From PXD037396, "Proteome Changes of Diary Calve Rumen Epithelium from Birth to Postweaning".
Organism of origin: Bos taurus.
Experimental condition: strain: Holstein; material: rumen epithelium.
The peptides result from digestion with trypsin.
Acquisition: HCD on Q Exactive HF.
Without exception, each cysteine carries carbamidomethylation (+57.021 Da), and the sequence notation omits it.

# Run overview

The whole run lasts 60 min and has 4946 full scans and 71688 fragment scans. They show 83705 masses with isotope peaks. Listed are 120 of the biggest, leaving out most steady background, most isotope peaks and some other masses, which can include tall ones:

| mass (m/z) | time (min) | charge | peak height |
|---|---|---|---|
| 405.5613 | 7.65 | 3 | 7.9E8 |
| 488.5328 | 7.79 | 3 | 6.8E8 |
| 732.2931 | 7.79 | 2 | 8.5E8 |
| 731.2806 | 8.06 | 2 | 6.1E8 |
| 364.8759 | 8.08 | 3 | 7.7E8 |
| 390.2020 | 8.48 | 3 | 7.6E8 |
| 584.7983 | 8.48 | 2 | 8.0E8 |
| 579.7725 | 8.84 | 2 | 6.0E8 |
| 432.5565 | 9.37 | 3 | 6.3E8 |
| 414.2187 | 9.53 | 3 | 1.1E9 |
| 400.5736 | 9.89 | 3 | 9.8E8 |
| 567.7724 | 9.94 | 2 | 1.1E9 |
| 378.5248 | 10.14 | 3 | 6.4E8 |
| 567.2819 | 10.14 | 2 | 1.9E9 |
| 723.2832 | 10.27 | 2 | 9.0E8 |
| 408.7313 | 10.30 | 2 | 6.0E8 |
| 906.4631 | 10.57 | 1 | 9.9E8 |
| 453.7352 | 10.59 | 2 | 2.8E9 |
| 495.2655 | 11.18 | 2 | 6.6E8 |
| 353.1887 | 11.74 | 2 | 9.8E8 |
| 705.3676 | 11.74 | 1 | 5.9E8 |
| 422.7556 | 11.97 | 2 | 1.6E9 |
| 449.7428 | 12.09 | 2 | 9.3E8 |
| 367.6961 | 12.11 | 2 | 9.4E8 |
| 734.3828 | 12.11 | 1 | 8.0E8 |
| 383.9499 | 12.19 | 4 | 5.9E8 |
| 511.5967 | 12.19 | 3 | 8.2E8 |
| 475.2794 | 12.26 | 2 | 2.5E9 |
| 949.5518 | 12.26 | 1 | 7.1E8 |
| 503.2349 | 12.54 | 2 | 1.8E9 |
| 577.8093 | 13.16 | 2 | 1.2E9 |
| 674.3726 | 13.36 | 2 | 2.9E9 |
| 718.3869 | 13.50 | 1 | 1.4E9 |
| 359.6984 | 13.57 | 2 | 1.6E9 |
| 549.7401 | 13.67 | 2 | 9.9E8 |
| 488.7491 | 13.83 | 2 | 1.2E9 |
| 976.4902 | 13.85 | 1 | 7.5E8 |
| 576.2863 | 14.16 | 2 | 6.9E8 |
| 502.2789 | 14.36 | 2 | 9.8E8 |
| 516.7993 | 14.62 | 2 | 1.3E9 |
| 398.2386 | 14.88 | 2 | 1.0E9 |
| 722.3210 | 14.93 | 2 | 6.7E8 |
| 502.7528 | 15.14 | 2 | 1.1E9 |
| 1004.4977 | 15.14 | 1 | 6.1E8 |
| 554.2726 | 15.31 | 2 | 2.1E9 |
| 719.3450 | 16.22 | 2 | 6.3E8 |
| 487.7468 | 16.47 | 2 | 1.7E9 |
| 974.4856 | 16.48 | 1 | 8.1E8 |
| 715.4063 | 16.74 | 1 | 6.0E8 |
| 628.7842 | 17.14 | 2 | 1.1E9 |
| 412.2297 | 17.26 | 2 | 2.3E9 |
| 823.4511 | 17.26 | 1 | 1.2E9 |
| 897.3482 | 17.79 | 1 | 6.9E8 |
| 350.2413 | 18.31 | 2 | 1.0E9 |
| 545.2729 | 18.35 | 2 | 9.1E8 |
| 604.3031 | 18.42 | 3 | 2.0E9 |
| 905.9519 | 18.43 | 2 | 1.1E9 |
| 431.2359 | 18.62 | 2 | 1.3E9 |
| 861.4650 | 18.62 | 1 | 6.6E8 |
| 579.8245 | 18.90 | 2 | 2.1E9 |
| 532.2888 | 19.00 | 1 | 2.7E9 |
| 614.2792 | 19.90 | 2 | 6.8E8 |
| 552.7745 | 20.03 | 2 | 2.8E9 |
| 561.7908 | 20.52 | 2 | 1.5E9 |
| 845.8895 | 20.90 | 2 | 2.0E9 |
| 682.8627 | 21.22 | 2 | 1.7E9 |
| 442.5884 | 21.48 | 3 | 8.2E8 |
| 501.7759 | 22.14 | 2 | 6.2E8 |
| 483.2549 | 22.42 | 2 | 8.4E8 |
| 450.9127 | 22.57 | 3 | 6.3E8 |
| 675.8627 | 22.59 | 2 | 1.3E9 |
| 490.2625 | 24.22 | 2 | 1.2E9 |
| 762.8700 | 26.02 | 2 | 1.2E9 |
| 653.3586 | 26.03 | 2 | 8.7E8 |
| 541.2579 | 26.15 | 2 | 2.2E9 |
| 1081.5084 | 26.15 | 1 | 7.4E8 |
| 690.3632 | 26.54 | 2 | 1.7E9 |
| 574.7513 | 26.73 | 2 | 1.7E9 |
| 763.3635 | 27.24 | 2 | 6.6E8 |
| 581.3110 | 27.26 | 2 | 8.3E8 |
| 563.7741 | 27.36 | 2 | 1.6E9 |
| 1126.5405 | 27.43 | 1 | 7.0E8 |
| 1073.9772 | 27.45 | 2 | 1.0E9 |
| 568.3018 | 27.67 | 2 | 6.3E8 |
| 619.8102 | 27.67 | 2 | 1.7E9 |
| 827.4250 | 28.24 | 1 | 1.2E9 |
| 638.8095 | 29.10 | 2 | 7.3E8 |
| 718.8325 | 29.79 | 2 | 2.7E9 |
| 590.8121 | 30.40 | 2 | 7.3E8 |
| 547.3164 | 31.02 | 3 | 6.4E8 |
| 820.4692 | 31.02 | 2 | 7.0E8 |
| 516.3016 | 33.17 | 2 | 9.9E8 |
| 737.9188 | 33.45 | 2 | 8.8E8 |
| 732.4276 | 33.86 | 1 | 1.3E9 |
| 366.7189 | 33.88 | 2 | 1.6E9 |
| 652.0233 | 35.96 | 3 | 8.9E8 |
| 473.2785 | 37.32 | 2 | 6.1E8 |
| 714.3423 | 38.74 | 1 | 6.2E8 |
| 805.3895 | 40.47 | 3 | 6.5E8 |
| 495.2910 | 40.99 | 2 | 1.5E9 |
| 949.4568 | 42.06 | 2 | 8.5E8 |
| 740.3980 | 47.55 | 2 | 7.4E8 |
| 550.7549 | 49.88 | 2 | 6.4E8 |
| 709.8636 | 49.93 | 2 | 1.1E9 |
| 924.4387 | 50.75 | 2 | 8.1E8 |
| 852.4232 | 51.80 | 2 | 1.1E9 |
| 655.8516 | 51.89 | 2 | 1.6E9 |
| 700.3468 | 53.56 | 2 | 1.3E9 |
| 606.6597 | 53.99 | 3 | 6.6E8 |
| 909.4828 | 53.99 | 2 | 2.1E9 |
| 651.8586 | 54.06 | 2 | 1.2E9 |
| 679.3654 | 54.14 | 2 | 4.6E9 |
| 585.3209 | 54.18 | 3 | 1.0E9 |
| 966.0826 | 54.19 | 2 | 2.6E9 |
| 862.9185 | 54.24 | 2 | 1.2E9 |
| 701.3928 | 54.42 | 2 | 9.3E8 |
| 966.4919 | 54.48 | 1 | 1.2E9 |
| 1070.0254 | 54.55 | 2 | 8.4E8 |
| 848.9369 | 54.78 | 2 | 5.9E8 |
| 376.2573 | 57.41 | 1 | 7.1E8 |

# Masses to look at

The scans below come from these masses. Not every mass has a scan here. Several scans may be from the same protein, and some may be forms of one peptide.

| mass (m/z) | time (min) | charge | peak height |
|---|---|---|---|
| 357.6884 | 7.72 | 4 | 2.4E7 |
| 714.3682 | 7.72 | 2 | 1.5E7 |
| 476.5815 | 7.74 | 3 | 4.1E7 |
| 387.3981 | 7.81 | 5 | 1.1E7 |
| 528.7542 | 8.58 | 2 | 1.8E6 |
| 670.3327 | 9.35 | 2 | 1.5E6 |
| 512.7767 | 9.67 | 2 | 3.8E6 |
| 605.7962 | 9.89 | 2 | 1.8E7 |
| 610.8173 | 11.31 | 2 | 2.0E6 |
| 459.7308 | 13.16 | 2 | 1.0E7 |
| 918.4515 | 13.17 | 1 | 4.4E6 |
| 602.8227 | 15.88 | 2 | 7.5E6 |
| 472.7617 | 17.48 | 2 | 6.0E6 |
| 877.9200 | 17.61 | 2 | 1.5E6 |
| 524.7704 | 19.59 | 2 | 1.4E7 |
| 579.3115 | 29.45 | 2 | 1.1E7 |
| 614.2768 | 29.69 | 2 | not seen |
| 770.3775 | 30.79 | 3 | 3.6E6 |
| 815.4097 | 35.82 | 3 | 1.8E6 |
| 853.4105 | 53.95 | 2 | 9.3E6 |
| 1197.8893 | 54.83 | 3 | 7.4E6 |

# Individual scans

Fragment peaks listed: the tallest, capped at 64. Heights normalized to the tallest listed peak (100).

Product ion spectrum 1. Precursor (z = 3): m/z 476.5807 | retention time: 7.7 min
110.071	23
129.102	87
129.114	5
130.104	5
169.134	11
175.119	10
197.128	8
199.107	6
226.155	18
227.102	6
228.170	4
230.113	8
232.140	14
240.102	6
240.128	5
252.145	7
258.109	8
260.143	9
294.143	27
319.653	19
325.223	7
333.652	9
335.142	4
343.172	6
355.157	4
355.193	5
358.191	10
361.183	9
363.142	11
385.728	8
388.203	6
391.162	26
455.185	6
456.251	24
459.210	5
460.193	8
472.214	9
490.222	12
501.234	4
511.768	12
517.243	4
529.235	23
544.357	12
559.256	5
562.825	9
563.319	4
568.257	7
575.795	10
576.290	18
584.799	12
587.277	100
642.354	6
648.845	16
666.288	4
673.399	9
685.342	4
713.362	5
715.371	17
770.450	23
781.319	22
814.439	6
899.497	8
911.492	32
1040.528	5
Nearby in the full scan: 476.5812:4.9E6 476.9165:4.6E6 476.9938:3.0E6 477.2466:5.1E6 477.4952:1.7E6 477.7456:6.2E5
Call: MKQEPVKPEEGR
Confidence: 99%
Assignments: {"y1": 175.119, "y2": 232.140, "y3": 361.183, "y4": 490.222, "y5": 587.277, "y5++": 294.143, "y6": 715.371, "y6++": 358.191, "y7": 814.439, "y8": 911.492, "y8++": 456.251, "y9": 1040.528, "y10++": 584.799, "y11++": 648.845, "b2": 260.143, "b3": 388.203, "b4": 517.243, "b6": 713.362, "y3-H2O": 343.172, "y4-H2O": 472.214, "y9-H2O++": 511.768, "y10-H2O++": 575.795, "y10-NH3++": 576.290, "PV-CO internal": 169.134, "PV internal": 197.128, "EP-CO internal": 199.107, "KP internal": 226.155, "EP internal": 227.102, "VK internal": 228.170, "QE-CO internal": 230.113, "QE internal": 258.109, "PVK internal": 325.223, "immonium R": 129.114}

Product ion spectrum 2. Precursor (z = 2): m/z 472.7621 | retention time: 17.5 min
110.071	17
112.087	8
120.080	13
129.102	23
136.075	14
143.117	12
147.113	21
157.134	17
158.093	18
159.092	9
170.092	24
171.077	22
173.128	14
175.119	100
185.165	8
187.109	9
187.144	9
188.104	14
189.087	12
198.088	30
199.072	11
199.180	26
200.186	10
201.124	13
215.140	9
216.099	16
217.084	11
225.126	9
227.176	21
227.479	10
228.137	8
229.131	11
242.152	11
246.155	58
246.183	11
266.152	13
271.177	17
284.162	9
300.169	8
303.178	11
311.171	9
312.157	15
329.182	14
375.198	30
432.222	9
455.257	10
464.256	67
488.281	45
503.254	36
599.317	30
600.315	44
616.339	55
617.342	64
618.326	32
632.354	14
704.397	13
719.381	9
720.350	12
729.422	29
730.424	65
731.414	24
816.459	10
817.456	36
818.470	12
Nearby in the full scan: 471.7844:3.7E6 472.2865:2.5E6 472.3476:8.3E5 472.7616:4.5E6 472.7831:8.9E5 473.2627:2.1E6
Call: QSLQLEAR
Confidence: 99%
Assignments: {"y1": 175.119, "y2": 246.155, "y3": 375.198, "y4": 488.281, "y5": 616.339, "y6": 729.422, "y7": 816.459, "b2": 216.099, "b3": 329.182, "y1-NH3": 158.093, "y2-NH3": 229.131, "y5-NH3": 599.317, "b2-H2O": 198.088, "b2-NH3": 199.072, "b3-H2O": 311.171, "b3-NH3": 312.157, "a2": 188.104, "SL-CO internal": 173.128, "SL internal": 201.124, "immonium R-NH3": 112.087}

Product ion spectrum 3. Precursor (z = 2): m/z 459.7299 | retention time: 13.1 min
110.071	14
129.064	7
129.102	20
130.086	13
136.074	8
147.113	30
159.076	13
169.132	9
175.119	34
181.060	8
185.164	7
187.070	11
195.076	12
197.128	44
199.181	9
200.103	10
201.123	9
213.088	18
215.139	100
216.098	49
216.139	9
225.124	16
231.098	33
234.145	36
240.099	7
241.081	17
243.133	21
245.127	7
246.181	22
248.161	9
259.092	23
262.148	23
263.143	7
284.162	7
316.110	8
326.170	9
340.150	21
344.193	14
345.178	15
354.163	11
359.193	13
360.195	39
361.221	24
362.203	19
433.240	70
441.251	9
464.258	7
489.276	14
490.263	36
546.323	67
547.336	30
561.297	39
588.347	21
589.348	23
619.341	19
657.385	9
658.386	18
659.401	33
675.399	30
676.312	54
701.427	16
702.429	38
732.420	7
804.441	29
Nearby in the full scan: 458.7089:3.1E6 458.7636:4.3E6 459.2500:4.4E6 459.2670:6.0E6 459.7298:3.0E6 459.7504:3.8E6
Call: ELDAEVSR
Confidence: 99%
Assignments: {"y1": 175.119, "y2": 262.148, "y3": 361.221, "y4": 490.263, "y5": 561.297, "b2": 243.133, "y2-NH3": 245.127, "y3-NH3": 344.193, "b2-H2O": 225.124, "b3-H2O": 340.150, "a2": 215.139}

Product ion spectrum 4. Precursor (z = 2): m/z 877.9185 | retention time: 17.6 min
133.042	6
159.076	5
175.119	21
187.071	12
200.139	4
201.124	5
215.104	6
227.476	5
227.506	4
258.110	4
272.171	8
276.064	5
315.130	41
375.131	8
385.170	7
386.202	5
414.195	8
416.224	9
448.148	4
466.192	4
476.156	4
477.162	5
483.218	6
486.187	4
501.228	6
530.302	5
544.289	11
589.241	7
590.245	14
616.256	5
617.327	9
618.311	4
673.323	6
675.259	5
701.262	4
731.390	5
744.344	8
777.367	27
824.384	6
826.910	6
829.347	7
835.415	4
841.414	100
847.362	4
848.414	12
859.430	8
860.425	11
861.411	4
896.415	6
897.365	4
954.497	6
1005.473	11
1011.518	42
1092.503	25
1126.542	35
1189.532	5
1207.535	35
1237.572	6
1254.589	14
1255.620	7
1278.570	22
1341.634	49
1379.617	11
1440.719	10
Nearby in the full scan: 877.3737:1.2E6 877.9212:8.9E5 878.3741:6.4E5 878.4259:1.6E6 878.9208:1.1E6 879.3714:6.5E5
Call: no confident match

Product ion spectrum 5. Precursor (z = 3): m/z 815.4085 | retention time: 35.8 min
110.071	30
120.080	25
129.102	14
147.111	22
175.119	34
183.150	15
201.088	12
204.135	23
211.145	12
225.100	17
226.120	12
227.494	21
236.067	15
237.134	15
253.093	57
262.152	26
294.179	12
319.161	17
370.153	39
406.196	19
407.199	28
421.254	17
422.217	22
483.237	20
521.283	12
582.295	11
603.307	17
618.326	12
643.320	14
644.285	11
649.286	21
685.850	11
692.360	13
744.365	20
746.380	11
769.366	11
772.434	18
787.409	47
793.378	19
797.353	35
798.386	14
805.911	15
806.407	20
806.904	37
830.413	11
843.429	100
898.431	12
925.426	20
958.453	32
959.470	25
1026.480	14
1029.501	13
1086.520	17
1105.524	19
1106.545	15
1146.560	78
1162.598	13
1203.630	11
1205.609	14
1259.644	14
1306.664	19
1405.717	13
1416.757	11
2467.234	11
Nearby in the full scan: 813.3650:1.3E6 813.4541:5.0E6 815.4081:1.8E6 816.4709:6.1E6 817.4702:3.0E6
Call: AEAQSLRSLPTTTGADPGAQLDSR via the M+2 peak
Confidence: 70%
Not ruled out: AEAQ(+0.98)SLRSLPTTTGADPGAQLDSR via the M+1 peak (20%)
Assignments (first sequence): {"y1": 175.119, "y2": 262.152, "y5": 618.326, "y7": 746.380, "y9": 958.453, "y10": 1029.501, "y11": 1086.520, "b2": 201.088, "b8": 843.429, "b8++": 422.217, "b6-H2O": 582.295, "PGA internal": 226.120}

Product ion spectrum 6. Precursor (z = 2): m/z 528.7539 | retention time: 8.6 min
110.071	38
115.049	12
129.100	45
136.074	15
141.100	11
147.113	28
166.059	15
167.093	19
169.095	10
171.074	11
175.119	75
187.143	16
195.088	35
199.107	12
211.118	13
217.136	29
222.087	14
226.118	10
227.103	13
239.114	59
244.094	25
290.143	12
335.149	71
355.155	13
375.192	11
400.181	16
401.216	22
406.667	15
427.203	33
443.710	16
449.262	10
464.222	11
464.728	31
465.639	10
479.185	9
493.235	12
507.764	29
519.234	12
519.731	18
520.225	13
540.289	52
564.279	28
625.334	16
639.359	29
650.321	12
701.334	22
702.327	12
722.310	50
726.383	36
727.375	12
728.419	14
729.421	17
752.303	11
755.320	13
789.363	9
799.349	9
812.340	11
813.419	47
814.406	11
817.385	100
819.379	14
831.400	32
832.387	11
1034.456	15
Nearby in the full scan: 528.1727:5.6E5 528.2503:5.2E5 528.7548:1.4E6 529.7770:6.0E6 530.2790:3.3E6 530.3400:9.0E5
Call: GGESSVIHDR
Confidence: 99%
Assignments: {"y1": 175.119, "y2": 290.143, "y3": 427.203, "y4": 540.289, "y5": 639.359, "y6": 726.383, "y7": 813.419, "b2": 115.049, "b3": 244.094, "immonium H": 110.071}

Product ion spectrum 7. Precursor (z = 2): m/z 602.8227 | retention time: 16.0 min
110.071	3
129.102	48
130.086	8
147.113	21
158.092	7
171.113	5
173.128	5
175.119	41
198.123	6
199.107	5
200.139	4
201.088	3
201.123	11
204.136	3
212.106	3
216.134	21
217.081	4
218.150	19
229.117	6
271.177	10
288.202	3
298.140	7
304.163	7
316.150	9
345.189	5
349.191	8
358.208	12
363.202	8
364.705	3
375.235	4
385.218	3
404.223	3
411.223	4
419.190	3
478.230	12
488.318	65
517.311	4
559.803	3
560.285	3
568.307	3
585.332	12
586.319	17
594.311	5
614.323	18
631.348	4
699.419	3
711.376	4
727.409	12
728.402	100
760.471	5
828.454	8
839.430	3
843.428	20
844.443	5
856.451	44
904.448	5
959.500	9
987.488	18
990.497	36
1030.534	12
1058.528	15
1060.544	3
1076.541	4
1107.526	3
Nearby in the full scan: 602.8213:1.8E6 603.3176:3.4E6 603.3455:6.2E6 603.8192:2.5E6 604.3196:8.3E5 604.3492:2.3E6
Call: RLQSEIEMAK
Confidence: 99%
Assignments: {"y1": 147.113, "y2": 218.150, "y3": 349.191, "y4": 478.230, "b5": 614.323, "b6": 727.409, "b7": 856.451, "b8": 987.488, "b9": 1058.528, "y1-H2O": 129.102, "y1-NH3": 130.086, "y2-H2O": 200.139, "y2-NH3": 201.123, "y9-H2O": 1030.534, "b7-NH3": 839.430, "a6": 699.419, "a7": 828.454, "a8": 959.500, "precursor-NH3++": 594.311}

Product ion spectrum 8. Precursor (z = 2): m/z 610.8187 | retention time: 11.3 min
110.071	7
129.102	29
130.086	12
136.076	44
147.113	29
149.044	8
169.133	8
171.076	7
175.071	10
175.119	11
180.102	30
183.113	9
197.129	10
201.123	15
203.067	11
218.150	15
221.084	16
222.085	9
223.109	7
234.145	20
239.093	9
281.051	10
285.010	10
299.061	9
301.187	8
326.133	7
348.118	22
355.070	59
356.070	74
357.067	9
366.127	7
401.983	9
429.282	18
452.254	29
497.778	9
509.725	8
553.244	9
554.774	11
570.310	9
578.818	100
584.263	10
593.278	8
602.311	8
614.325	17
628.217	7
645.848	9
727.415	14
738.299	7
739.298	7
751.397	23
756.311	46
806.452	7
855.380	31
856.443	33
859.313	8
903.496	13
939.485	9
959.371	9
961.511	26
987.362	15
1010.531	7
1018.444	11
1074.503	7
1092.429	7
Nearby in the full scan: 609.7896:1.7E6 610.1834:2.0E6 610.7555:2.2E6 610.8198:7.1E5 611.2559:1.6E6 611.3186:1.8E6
Against scan 7, the neutral mass is about 15.99 Da heavier. The peaks in common include that scan's b5, b6, y1 and y2.
Call: RLQSEIEM(+15.99)AK
Confidence: 90%
Assignments: {"y1": 147.113, "y2": 218.150, "b5": 614.325, "b6": 727.415, "y1-H2O": 129.102, "y1-NH3": 130.086, "y2-NH3": 201.123, "y3-CH4SO": 301.187, "b8-CH4SO": 939.485, "b9-CH4SO": 1010.531, "precursor-CH4SO++": 578.818, "precursor-NH3++": 602.311}

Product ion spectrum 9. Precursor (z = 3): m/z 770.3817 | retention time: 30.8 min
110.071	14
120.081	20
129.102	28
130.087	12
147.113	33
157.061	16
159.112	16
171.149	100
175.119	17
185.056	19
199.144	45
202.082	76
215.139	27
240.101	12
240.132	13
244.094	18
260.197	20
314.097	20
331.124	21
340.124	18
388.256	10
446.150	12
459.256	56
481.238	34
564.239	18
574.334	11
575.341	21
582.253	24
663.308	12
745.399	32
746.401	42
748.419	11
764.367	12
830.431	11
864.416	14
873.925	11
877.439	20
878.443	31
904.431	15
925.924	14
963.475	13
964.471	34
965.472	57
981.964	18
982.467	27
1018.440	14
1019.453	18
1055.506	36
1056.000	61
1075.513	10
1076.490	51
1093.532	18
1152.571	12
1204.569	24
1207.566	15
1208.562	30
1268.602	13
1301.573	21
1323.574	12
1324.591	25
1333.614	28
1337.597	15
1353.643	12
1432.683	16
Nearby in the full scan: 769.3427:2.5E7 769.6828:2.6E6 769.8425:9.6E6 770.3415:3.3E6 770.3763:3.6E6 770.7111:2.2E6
Call: VVFSESVQVEKGDTEQEIER via the M+1 peak
Confidence: 99%
Assignments: {"y1": 175.119, "y7": 904.431, "y8": 1019.453, "y9": 1076.490, "y10": 1204.569, "y11": 1333.614, "y12": 1432.683, "y15++": 873.925, "y17++": 981.964, "y18++": 1055.506, "b2": 199.144, "a2": 171.149, "precursor-NH3+++": 764.367, "immonium F": 120.081, "y17++ isotope": 982.467, "y18++ isotope": 1056.000}

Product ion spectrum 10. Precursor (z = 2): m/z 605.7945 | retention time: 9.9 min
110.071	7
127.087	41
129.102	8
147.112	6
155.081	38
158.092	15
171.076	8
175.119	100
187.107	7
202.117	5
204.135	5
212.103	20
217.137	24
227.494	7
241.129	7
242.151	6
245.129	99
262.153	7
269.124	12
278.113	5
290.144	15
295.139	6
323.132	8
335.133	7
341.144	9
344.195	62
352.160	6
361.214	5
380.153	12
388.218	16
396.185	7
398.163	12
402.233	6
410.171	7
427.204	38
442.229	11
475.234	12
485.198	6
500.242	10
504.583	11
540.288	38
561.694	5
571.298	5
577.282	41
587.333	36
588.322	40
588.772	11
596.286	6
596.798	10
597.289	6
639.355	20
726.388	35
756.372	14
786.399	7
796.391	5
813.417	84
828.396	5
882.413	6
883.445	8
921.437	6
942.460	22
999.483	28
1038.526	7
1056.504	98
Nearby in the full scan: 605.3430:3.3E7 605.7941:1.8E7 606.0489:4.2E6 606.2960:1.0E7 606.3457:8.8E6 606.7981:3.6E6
Relative to scan 6, this peptide measures about 154.08 Da heavier. Recurring here: that scan's y1, y2, y3, y4, y5, y6 and y7. Shifted by that mass: scan 6's b2 to 269.124 (b4 here).
Call: GPGGESSVIHDR
Confidence: 99%
Assignments: {"y1": 175.119, "y2": 290.144, "y3": 427.204, "y4": 540.288, "y5": 639.355, "y6": 726.388, "y7": 813.417, "y8": 942.460, "y9": 999.483, "y9++": 500.242, "y10": 1056.504, "y11++": 577.282, "b2": 155.081, "b3": 212.103, "b4": 269.124, "b5": 398.163, "b6": 485.198, "b10": 921.437, "y1-NH3": 158.092, "y7-NH3": 796.391, "b5-H2O": 380.153, "a2": 127.087, "a4": 241.129, "SV internal": 187.107, "PGGE internal": 341.144, "immonium H": 110.071}

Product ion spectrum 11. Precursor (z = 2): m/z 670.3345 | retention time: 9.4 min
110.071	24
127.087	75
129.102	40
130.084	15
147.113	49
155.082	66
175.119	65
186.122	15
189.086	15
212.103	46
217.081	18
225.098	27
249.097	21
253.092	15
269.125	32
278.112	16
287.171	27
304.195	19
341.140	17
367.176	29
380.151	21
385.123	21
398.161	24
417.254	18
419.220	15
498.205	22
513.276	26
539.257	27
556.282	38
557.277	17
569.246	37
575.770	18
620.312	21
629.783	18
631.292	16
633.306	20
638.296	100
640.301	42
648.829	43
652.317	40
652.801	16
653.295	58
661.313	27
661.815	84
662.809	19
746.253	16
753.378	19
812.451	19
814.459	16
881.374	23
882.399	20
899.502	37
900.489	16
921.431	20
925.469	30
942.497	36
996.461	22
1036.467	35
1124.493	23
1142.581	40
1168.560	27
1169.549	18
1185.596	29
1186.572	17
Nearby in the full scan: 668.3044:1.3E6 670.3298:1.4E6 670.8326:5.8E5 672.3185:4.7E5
Compared with scan 10, this peptide measures about 129.08 Da heavier. Shared peaks include that scan's b2, b3, b4, b5 and b10. Moved by the same mass: that scan's y1 to 304.195 (y2 here), y2 to 419.220 (y3 here), y3 to 556.282 (y4 here), y7 to 942.497 (y8 here), y10 to 1185.596 (y11 here).
Call: GPGGESSVIHDR(+0.98)K
Confidence: 90%
Assignments: {"y1": 147.113, "y2": 304.195, "y3": 419.220, "y4": 556.282, "y8": 942.497, "y11": 1185.596, "b2": 155.082, "b3": 212.103, "b4": 269.125, "b5": 398.161, "b10": 921.431, "b11": 1036.467, "y1-H2O": 129.102, "y1-NH3": 130.084, "y2-NH3": 287.171, "y4-NH3": 539.257, "y8-NH3": 925.469, "y11-NH3": 1168.560, "y12-NH3++": 633.306, "b5-H2O": 380.151, "b8-H2O": 653.295, "a2": 127.087, "precursor-NH3++": 661.815, "ES-CO internal": 189.086, "ES internal": 217.081, "HD-CO internal": 225.098, "HD internal": 253.092, "immonium H": 110.071}

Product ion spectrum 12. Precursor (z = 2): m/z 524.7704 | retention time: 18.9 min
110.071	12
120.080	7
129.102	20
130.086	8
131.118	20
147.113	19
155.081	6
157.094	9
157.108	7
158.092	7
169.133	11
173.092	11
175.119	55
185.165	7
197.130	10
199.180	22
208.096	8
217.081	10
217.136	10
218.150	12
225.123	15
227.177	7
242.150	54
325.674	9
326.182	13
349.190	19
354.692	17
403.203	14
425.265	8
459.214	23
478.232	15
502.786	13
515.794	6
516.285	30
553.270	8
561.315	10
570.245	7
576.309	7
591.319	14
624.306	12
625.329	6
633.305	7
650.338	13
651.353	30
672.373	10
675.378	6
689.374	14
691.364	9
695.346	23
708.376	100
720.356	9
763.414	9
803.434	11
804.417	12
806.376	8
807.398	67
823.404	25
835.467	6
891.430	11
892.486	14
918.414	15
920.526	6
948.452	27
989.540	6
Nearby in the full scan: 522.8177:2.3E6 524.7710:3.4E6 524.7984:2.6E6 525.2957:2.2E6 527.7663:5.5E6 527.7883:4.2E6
Relative to scan 7, this peptide measures about 156.10 Da lighter. The peaks in common include that scan's y1, y2, y3 and y4.
Call: LQSEIEMAK
Confidence: 99%
Assignments: {"y1": 147.113, "y2": 218.150, "y3": 349.190, "y4": 478.232, "y5": 591.319, "y6": 720.356, "y7": 807.398, "b2": 242.150, "y1-H2O": 129.102, "y1-NH3": 130.086, "y8-NH3": 918.414, "b2-NH3": 225.123}

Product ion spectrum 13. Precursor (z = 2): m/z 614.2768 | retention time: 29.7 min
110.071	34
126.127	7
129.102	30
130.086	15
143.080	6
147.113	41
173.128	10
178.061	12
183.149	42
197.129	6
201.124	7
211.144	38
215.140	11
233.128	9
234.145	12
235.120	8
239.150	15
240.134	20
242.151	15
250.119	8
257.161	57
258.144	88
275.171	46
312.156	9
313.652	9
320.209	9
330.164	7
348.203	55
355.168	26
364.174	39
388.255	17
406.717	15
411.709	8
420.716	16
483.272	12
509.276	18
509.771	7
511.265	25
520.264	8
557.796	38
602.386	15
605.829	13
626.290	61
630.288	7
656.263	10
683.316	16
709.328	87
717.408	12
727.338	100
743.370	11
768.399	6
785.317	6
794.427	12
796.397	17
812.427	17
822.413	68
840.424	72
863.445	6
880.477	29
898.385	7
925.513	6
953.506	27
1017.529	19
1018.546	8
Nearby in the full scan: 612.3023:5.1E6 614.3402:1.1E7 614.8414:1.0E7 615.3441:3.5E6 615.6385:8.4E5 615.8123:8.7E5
Call: LSELEFCN(+0.98)SK
Confidence: 75%
Assignments: {"y1": 147.113, "y2": 234.145, "y5": 656.263, "y6": 785.317, "y7": 898.385, "b2": 201.124, "b3": 330.164, "y1-H2O": 129.102, "y1-NH3": 130.086, "b3-H2O": 312.156, "a2": 173.128}

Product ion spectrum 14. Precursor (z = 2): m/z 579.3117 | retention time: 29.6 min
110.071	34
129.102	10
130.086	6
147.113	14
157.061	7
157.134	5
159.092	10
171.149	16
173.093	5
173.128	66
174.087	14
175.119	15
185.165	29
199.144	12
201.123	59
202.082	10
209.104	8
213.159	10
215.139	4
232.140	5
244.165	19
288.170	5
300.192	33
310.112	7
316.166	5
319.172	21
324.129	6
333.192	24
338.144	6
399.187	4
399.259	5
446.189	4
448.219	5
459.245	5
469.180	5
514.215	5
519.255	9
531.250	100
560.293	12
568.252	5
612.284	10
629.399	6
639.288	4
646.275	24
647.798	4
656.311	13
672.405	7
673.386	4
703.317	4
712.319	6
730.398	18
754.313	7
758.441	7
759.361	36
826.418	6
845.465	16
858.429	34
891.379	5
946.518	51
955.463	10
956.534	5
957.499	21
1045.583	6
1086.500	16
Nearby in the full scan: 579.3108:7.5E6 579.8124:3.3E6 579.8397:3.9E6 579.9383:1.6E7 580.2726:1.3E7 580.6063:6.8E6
Call: SIVVIDPDSGR
Confidence: 99%
Assignments: {"y1": 175.119, "y2": 232.140, "y3": 319.172, "y5": 531.250, "y6": 646.275, "y7": 759.361, "y8": 858.429, "y9": 957.499, "b2": 201.123, "b3": 300.192, "b4": 399.259, "a2": 173.128, "VV-CO internal": 171.149, "IV-CO internal": 185.165, "VV internal": 199.144, "IV internal": 213.159}
Likely interfering peptide: NSIEAHMEAVHADWK (3+), giving y1 147.113, b2 202.082, y2 333.192, y3 448.219, y4 519.255, y5 656.311, y7 826.418, y8 955.463, y9 1086.500

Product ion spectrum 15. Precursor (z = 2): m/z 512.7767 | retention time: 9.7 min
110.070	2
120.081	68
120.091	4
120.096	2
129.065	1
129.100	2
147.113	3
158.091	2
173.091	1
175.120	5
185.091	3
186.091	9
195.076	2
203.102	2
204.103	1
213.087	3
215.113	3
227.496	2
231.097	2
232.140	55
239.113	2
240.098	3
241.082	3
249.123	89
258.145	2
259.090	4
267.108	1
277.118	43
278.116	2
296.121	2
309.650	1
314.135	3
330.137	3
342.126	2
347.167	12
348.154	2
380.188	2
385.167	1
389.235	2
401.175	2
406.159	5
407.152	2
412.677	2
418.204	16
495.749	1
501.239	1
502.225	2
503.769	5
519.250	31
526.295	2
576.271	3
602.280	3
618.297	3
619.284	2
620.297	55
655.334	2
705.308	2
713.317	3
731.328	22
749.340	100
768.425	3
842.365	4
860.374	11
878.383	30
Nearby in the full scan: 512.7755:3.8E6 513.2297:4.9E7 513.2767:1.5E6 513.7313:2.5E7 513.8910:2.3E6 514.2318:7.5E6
Call: QQLEHLEK
Confidence: 90%
Assignments: {"y1": 147.113, "y3": 389.235, "y4": 526.295, "y5": 655.334, "y6": 768.425, "y1-H2O": 129.100, "y2-H2O": 258.145, "b2-H2O": 239.113, "b2-NH3": 240.098, "b5-H2O": 618.297, "b5-NH3": 619.284, "b5-H2O++": 309.650, "precursor-H2O++": 503.769, "immonium H": 110.070}
Likely interfering peptide: FEETTADGR (2+), giving y2 232.140, b2 277.118, y3 347.167, b3 406.159, y4 418.204, y5 519.250, y6 620.297, y7 749.340, y8 878.383

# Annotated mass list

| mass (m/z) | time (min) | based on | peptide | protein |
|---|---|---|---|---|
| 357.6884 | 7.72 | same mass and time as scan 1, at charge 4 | MKQEPVKPEEGR | RHOA |
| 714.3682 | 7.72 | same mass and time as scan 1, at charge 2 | MKQEPVKPEEGR | RHOA |
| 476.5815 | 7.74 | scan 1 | MKQEPVKPEEGR | RHOA |
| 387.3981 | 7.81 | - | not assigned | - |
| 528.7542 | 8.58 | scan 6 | GGESSVIHDR | PPL |
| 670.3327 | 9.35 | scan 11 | GPGGESSVIHDR(+0.98)K | PPL |
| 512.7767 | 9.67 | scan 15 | QQLEHLEK | PPL |
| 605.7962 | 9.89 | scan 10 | GPGGESSVIHDR | PPL |
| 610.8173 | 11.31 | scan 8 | RLQSEIEM(+15.99)AK | PPL |
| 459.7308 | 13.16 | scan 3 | ELDAEVSR | PPL |
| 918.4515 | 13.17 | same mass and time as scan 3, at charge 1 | ELDAEVSR | PPL |
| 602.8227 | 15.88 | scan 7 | RLQSEIEMAK | PPL |
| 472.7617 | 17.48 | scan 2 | QSLQLEAR | PPL |
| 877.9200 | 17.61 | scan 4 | not assigned | - |
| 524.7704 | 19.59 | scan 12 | LQSEIEMAK | PPL |
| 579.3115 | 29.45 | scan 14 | SIVVIDPDSGR | PPL |
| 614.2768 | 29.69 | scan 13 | LSELEFCN(+0.98)SK (uncertain) | PPL, if the peptide is right |
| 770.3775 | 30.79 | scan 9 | VVFSESVQVEKGDTEQEIER via the M+1 peak | PPL |
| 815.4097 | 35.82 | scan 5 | AEAQSLRSLPTTTGADPGAQLDSR via the M+2 peak (uncertain) | PPL |
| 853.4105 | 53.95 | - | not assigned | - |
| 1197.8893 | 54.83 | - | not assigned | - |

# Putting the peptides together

- Scans 2, 3, 5, 6, 7, 8, 9, 10, 11, 12, 14 and 15: 11 peptides of Periplakin (PPL, F1N2K8). These scans cover residues 1597-1604, 1611-1630, 1644-1651, 1685-1726, 1772-1782 and 1817-1829 of its 1871 residues. Scan 13 may belong here too.